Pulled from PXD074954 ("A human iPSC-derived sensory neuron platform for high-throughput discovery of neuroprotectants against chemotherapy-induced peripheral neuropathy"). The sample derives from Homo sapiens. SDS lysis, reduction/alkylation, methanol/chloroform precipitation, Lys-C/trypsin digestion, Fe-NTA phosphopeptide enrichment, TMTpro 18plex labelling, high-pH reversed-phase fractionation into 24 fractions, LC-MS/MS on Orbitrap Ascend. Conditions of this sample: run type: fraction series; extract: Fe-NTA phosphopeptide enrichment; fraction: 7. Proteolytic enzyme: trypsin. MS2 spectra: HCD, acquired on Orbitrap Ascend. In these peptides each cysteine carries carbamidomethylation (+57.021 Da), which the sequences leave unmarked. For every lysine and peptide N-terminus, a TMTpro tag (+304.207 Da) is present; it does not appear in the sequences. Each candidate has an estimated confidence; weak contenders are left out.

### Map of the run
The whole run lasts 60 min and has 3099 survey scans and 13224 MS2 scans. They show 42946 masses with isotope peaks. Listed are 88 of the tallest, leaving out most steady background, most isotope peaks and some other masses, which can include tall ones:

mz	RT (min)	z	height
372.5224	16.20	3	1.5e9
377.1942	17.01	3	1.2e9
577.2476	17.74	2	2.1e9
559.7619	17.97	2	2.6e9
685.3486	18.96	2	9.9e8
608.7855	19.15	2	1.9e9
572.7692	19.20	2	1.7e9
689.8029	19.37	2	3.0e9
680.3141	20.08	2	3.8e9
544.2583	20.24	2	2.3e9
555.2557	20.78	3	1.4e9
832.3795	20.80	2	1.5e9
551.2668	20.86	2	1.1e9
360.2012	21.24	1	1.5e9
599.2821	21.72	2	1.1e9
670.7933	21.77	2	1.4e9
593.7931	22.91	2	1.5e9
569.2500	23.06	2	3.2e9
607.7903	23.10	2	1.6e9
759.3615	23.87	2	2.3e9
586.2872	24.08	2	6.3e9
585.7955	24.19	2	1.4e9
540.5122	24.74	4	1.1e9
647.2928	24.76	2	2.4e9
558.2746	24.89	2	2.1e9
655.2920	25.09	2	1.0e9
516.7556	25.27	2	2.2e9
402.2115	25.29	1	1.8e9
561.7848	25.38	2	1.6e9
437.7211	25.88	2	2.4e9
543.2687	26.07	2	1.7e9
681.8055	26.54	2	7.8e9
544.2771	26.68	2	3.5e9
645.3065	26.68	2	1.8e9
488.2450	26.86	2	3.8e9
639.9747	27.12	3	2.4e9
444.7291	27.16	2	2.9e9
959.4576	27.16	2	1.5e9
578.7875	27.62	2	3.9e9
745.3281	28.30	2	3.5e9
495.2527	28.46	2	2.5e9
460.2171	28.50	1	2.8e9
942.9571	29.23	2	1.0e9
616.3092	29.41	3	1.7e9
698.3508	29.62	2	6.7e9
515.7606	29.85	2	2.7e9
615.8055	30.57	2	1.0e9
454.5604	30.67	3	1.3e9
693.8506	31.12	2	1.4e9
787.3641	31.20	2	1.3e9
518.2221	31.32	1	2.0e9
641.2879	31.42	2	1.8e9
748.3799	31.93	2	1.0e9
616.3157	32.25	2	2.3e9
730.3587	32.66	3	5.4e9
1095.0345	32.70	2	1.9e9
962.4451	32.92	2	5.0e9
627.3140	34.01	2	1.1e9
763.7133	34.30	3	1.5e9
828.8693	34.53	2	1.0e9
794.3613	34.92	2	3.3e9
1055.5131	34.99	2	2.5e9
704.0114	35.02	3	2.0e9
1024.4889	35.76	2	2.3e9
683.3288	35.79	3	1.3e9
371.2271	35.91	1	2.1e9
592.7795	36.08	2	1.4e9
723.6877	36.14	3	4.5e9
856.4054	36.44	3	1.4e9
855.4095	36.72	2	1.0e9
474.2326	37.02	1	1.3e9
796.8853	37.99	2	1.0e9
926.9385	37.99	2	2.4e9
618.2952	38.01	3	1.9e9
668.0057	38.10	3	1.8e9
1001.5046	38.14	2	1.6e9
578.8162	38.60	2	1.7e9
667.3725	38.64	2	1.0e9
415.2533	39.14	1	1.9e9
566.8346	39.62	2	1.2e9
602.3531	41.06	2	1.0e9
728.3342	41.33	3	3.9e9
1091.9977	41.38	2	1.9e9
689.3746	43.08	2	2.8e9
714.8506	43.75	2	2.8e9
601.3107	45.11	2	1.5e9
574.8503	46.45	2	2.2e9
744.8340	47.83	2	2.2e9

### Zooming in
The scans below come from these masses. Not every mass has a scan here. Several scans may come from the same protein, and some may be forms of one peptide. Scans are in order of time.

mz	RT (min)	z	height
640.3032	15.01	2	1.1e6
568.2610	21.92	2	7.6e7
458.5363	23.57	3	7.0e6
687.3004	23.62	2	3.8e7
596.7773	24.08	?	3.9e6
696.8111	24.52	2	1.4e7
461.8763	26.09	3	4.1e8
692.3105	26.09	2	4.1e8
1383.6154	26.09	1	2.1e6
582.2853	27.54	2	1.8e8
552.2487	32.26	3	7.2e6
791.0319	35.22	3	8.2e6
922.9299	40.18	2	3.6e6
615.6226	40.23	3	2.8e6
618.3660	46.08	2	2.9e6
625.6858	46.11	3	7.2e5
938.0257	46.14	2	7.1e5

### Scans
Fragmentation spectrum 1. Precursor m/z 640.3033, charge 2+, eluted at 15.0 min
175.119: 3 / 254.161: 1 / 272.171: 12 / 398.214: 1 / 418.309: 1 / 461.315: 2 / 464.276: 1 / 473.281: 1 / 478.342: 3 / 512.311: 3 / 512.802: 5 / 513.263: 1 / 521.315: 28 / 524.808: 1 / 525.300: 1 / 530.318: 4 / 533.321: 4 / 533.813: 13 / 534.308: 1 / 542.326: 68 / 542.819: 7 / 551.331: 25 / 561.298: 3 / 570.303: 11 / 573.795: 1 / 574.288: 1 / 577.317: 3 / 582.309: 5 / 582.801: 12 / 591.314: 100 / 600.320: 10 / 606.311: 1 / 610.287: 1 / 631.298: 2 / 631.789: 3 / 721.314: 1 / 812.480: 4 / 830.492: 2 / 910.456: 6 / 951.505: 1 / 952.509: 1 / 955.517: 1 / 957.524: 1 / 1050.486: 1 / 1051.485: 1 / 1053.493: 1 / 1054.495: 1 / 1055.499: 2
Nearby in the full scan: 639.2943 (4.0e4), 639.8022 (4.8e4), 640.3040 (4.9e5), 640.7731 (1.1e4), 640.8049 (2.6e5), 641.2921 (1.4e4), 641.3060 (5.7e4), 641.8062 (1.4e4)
Best match: RS(ph)RGS(ph)PR
Assignment confidence: high
Other possibilities: none close
Annotated peaks:
y1 175.12
y2-H2O 254.16
y2 272.17
y4-H3PO4 398.21
b1 461.32
p-H3PO4 2+ 591.31
a2 600.32
p-H2O 2+ 631.30
p-NH3 2+ 631.79
y6-H3PO4 721.31
b5-H3PO4 910.46

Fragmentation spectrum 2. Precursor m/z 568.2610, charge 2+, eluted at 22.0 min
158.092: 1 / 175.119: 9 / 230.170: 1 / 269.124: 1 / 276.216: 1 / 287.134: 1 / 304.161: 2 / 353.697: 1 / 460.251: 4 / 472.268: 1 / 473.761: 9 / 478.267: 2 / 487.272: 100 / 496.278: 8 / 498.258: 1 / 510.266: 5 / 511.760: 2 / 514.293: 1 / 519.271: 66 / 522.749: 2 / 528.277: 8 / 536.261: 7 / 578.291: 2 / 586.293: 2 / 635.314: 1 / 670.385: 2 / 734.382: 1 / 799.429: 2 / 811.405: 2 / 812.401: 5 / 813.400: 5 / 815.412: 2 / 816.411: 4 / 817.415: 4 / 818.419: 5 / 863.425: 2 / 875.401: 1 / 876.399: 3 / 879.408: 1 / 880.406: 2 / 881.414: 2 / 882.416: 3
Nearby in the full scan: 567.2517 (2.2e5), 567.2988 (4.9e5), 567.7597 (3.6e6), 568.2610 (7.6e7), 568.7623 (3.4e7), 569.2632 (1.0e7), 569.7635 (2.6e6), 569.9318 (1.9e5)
Best match: M(ox)GS(ph)GVER
Assignment confidence: high
Other possibilities: none close
Annotated peaks:
y1-NH3 158.09
y1 175.12
y2-NH3 287.13
y2 304.16
y4 460.25
p-H3PO4 2+ 519.27
p-CH4SO 2+ 536.26
b3-H3PO4 578.29
y6-H3PO4 586.29
b4-H3PO4 635.31
b5-H3PO4 734.38
b6-H3PO4 863.43

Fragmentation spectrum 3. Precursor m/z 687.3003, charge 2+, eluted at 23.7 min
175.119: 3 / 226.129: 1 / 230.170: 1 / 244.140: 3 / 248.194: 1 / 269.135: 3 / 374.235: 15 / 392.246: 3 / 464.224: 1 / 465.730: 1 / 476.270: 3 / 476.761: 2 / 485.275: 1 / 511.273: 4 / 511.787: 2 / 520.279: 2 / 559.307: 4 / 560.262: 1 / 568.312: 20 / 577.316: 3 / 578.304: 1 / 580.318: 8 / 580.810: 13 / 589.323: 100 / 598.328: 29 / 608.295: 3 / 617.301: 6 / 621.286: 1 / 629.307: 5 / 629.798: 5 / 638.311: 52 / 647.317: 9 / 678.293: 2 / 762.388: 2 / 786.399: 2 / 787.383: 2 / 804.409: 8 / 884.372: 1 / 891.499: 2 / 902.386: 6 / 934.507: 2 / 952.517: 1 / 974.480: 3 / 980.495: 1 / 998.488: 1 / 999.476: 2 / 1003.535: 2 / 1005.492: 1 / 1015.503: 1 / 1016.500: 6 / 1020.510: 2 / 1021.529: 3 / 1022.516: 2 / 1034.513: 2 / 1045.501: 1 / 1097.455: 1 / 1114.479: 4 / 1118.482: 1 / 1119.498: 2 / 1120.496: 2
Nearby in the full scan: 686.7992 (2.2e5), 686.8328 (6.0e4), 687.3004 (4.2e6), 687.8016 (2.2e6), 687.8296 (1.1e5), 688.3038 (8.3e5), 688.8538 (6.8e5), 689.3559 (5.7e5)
Best match: S(ph)PSYGRS(ph)R
Assignment confidence: fairly high
Other possibilities: none close
Annotated peaks:
y1 175.12
y2-H3PO4 244.14
internal SYGR 464.22
p-H3PO4 2+ 638.31
p-H2O 2+ 678.29
y7-H3PO4 804.41
y7-H2O 884.37
y7 902.39
b6-H3PO4 934.51

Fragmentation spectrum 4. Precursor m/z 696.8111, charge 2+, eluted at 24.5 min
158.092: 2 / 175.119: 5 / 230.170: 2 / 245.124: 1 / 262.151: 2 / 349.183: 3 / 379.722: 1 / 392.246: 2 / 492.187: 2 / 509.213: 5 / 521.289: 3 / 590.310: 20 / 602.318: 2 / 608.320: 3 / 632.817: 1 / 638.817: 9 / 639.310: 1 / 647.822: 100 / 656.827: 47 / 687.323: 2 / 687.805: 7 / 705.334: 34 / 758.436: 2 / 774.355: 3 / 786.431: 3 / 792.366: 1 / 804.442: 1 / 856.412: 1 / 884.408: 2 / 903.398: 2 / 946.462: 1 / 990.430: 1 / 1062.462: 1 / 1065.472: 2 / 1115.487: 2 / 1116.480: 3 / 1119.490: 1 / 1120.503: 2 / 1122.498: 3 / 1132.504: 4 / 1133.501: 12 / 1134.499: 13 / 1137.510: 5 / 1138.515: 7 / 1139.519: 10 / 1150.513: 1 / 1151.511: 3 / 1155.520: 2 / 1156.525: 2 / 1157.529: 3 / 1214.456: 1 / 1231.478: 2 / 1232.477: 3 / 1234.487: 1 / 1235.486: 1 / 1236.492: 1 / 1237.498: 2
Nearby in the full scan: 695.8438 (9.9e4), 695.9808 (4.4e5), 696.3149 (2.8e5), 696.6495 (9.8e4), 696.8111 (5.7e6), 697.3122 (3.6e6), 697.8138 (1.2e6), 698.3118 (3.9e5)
Best match: SES(ph)PVCSSR
Assignment confidence: high
Other possibilities: none close
Annotated peaks:
y1-NH3 158.09
y1 175.12
y2-NH3 245.12
y2 262.15
y3 349.18
b1 392.25
y4-NH3 492.19
y4 509.21
b2 521.29
b3-H3PO4 590.31
p-H3PO4 2+ 647.82
y6-H2O 687.32
p-H2O 2+ 687.81
y6 705.33
y7-H3PO4 774.36
b5-H3PO4 786.43
a5 856.41
b5 884.41
y8-H3PO4 903.40
b6-H3PO4 946.46

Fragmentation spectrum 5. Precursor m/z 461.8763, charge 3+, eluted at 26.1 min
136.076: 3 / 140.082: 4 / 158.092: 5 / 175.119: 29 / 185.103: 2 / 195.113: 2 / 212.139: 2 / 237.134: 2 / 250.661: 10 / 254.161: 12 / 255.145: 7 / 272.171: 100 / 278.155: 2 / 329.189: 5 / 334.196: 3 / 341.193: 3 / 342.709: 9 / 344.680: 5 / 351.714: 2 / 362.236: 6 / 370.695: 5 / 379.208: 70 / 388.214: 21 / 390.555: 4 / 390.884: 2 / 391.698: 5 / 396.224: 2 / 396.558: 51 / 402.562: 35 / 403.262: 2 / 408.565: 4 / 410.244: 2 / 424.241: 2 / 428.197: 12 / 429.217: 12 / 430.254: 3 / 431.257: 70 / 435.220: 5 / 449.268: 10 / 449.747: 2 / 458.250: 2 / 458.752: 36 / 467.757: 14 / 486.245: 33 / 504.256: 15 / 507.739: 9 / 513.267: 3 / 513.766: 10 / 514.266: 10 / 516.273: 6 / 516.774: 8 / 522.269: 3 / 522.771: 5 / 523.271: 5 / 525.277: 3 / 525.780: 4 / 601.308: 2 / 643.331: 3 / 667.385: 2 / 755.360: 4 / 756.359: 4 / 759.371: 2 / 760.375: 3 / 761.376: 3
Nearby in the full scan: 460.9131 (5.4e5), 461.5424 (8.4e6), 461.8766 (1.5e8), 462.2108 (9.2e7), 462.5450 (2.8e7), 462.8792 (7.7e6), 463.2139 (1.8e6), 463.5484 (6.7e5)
Best match: GS(ph)PRYS(ph)PR
Assignment confidence: high
Other possibilities: none close
Annotated peaks:
Y immonium 136.08
y1-NH3 158.09
y1 175.12
y2-H2O 254.16
y2-NH3 255.15
y2 272.17
y3-H3PO4 341.19
b4-H3PO4 2+ 342.71
b1 362.24
y6-H3PO4 2+ 379.21
b4 2+ 391.70
b5-H3PO4 2+ 424.24
y6 2+ 428.20
p-H3PO4 3+ 429.22
b2-H3PO4 431.26
y4-H3PO4 504.26
b6-H3PO4 2+ 507.74

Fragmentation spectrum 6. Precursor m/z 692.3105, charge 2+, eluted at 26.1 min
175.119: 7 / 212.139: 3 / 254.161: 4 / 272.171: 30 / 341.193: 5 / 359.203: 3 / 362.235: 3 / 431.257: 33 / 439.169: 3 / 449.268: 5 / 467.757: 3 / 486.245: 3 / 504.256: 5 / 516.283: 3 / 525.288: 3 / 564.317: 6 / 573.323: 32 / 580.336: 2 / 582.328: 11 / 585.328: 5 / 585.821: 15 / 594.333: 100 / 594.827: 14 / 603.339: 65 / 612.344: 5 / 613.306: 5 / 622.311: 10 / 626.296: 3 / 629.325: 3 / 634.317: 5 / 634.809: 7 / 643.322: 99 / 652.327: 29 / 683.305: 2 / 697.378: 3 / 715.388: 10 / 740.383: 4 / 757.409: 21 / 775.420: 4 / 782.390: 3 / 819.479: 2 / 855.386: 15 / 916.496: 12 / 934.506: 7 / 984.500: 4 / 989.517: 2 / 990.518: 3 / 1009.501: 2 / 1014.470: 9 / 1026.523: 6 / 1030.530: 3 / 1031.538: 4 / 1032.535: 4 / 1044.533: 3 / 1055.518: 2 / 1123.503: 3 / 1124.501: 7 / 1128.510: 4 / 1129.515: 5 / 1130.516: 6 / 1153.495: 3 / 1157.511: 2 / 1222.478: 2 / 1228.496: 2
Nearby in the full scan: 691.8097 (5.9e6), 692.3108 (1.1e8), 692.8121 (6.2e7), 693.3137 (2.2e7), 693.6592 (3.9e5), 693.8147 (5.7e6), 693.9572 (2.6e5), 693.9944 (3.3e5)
Same neutral mass as scan 5, at another charge and at about the same time. Recurring here: scan 5's b1, y1 and y2.
Best match: GS(ph)PRYS(ph)PR
Assignment confidence: high
Other possibilities: none close
Annotated peaks:
y1 175.12
y2-H2O 254.16
y2 272.17
y3-H3PO4 341.19
b1 362.24
b2-H3PO4 431.26
y3 439.17
y4-H3PO4 504.26
p-H3PO4 2+ 643.32
p-H2O 2+ 683.31
y6-H3PO4 757.41
b4 782.39
y6 855.39
b6-H3PO4 1014.47

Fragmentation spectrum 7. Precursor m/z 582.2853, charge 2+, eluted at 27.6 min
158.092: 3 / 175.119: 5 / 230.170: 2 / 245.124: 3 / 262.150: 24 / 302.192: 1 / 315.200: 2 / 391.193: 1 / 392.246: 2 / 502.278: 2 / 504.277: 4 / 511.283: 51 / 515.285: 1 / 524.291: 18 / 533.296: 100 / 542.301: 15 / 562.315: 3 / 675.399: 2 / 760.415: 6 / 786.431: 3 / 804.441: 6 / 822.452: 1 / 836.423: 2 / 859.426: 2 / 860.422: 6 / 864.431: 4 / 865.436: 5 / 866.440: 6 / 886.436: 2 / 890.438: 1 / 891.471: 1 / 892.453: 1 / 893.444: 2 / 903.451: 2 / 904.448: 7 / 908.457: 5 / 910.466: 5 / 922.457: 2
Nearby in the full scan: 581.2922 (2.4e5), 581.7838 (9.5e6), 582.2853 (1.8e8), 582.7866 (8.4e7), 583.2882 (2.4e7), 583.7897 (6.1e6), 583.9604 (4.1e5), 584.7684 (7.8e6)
Best match: STS(ph)LESR
Assignment confidence: low
Other possibilities: ST(ph)SLESR (very low)
Annotated peaks (best match):
y1-NH3 158.09
y1 175.12
y2-NH3 245.12
y2 262.15
y3 391.19
b1 392.25
y4 504.28
p-H3PO4 2+ 533.30
b3-H3PO4 562.32
b4-H3PO4 675.40
b5-H3PO4 804.44
b6-H3PO4 891.47

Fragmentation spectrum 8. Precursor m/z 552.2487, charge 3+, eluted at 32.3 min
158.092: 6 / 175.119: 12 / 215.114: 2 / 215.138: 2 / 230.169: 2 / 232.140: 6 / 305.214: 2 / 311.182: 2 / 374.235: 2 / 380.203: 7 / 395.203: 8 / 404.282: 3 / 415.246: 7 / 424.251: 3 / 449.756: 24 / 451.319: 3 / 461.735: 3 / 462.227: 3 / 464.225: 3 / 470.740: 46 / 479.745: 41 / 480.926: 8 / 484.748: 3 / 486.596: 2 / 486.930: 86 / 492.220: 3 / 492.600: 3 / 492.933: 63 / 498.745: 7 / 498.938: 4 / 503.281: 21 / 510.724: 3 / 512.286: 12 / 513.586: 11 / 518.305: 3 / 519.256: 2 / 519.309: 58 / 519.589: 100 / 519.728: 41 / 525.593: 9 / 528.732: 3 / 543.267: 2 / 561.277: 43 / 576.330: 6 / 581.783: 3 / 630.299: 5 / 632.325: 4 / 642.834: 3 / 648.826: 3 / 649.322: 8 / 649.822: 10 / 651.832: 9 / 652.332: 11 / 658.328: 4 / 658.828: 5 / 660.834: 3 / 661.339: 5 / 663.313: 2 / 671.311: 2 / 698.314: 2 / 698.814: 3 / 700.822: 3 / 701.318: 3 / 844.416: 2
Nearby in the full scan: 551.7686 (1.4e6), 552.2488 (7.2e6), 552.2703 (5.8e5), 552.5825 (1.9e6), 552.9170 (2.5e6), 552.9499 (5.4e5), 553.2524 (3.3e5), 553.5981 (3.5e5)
Best match: VDGPRS(ph)PS(ph)YGR
Assignment confidence: high
Other possibilities: none close
Annotated peaks:
y1-NH3 158.09
y1 175.12
y2-NH3 215.11
y2 232.14
intact tag 305.21
internal GPR 311.18
y3 395.20
b1 404.28
b5 2+ 415.25
b6-H3PO4 2+ 449.76
y4-H3PO4 464.23
b6 2+ 498.75
b2 519.31
p-H3PO4 3+ 519.59
y9-H3PO4 2+ 519.73
y5-H3PO4 561.28
b3 576.33
b8-H3PO4 2+ 581.78
b9-H3PO4 2+ 663.31

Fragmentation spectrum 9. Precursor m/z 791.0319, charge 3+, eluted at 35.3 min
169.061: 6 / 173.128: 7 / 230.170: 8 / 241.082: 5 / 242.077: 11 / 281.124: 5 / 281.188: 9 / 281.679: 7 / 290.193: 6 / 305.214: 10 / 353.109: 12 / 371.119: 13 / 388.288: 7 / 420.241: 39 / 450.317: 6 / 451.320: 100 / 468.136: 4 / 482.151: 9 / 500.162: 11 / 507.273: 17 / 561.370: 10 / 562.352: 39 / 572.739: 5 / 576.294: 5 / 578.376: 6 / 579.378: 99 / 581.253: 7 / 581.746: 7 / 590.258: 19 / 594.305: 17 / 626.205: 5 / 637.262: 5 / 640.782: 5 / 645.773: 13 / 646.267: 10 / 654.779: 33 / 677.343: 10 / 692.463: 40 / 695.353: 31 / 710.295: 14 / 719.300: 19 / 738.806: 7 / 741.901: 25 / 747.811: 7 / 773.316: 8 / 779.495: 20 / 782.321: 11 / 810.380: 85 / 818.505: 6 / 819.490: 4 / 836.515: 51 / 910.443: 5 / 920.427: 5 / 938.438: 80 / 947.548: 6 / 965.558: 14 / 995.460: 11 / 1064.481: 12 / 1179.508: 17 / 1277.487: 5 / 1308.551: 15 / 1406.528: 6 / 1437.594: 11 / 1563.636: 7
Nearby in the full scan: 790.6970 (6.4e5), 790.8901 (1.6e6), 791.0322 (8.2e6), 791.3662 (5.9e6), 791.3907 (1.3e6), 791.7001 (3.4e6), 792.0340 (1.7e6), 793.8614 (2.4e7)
Best match: N(deam)S(ph)STDQGSDEEGSLQK
Assignment confidence: fairly high
Other possibilities: none close
Annotated peaks:
y2-NH3 2+ 281.68
y2 2+ 290.19
intact tag 305.21
b1 420.24
y1 451.32
y2-H2O 561.37
y2-NH3 562.35
b3-H3PO4 576.29
y2 579.38
y10 2+ 677.34
y3 692.46
y4 779.50
y5-H2O 818.51
y5-NH3 819.49
y5 836.52
b6-H3PO4 920.43
y6-H2O 947.55
y6 965.56
b8-H3PO4 1064.48
b9-H3PO4 1179.51
b9 1277.49
b10-H3PO4 1308.55
b10 1406.53
b11-H3PO4 1437.59

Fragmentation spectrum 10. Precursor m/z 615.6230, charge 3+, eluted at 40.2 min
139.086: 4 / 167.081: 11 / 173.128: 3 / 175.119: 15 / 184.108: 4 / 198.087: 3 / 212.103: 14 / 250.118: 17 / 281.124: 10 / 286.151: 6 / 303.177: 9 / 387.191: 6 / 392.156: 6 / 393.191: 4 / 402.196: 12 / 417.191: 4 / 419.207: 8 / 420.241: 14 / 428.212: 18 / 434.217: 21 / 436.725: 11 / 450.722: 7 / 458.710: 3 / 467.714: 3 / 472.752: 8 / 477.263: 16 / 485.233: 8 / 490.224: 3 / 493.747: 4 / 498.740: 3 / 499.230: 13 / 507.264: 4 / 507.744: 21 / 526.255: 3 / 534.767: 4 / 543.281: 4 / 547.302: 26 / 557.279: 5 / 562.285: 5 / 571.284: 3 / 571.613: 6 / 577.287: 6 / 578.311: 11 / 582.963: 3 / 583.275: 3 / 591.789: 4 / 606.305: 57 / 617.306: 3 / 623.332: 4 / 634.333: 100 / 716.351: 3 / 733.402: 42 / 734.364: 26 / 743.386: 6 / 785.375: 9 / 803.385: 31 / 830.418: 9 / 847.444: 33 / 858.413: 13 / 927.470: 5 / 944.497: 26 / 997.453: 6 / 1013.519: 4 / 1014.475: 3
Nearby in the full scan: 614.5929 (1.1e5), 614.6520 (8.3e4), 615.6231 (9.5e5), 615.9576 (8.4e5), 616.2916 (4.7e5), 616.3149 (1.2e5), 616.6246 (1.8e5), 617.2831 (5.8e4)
Best match: DGEQS(ph)PNVSLMQR
Assignment confidence: high
Other possibilities: none close
Annotated peaks:
y1 175.12
internal PN-CO 184.11
internal PN 212.10
y2-NH3 286.15
y2 303.18
y3-NH3 417.19
b1 420.24
y3 434.22
y8 2+ 472.75
b2 477.26
y9-H3PO4 2+ 507.26
y4 547.30
a3 578.31
p-H3PO4 3+ 582.96
b3 606.31
y5-NH3 617.31
y5 634.33
b4-H2O 716.35
y6 733.40
b4 734.36
b5-H3PO4 803.39
y7-NH3 830.42
y7 847.44
y8-NH3 927.47
y8 944.50
y9-H3PO4 1013.52
b7-H3PO4 1014.48

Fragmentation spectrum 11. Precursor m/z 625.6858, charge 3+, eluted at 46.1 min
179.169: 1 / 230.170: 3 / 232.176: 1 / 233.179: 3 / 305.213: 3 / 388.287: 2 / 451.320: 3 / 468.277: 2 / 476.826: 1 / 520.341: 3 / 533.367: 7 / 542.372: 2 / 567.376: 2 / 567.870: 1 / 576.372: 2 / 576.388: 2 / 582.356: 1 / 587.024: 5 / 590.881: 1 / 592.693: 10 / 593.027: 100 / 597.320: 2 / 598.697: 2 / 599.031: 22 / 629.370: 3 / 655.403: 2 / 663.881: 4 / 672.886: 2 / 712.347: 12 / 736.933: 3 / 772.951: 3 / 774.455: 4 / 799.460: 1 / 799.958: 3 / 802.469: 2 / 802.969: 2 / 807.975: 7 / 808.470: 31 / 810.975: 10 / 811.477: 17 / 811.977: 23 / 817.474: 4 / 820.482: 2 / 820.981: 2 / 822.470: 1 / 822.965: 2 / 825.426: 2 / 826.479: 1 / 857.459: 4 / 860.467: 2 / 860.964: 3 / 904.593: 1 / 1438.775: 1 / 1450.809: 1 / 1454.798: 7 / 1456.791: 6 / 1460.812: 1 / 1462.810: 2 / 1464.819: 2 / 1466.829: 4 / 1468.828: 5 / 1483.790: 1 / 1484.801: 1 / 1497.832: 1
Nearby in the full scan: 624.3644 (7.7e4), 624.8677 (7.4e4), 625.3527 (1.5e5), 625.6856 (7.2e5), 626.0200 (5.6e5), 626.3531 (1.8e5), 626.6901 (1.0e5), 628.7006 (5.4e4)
Best match: YEDIKS(ph)K
Assignment confidence: fairly high
Other possibilities: none close
Annotated peaks:
intact tag 305.21
y1 451.32
b1 468.28
y3-H3PO4 2+ 476.83
y2-H3PO4 520.34
y4-H3PO4 2+ 533.37
y4 2+ 582.36
y5-H3PO4 2+ 590.88
p-H3PO4 3+ 593.03
b2 597.32
b5 2+ 629.37
y6-H3PO4 2+ 655.40
b6-H3PO4 2+ 663.88
b3 712.35
b4 825.43

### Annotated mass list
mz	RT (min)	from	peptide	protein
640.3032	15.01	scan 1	RS(ph)RGS(ph)PR	SRSF1
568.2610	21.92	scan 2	M(ox)GS(ph)GVER	HNRNPM
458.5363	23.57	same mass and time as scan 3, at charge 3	S(ph)PSYGRS(ph)R	SRSF1
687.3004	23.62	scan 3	S(ph)PSYGRS(ph)R	SRSF1
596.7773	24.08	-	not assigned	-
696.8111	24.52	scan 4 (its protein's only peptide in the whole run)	SES(ph)PVCSSR	ELL2 (rests on one peptide)
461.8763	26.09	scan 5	GS(ph)PRYS(ph)PR	SRSF1
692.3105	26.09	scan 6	GS(ph)PRYS(ph)PR	SRSF1
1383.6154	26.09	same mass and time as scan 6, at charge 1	GS(ph)PRYS(ph)PR	SRSF1
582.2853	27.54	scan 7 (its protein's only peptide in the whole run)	STS(ph)LESR (site uncertain)	FRMPD3 (rests on one peptide)
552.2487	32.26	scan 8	VDGPRS(ph)PS(ph)YGR	SRSF1
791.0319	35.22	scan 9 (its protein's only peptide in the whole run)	N(deam)S(ph)STDQGSDEEGSLQK	GTF3C1 (rests on one peptide)
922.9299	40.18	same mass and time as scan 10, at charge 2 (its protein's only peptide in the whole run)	DGEQS(ph)PNVSLMQR	DCAF6 (rests on one peptide)
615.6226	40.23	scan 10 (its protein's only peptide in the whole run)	DGEQS(ph)PNVSLMQR	DCAF6 (rests on one peptide)
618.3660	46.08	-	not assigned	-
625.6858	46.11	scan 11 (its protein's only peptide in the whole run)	YEDIKS(ph)K	GPM6A (rests on one peptide)
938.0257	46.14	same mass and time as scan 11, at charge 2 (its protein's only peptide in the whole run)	YEDIKS(ph)K	GPM6A (rests on one peptide)

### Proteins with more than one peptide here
- Scans 1, 3, 5, 6 and 8: 4 peptides of Serine/arginine-rich splicing factor 1 (SRSF1, Q07955). These scans cover residues 194-206 and 230-240 of its 248 residues.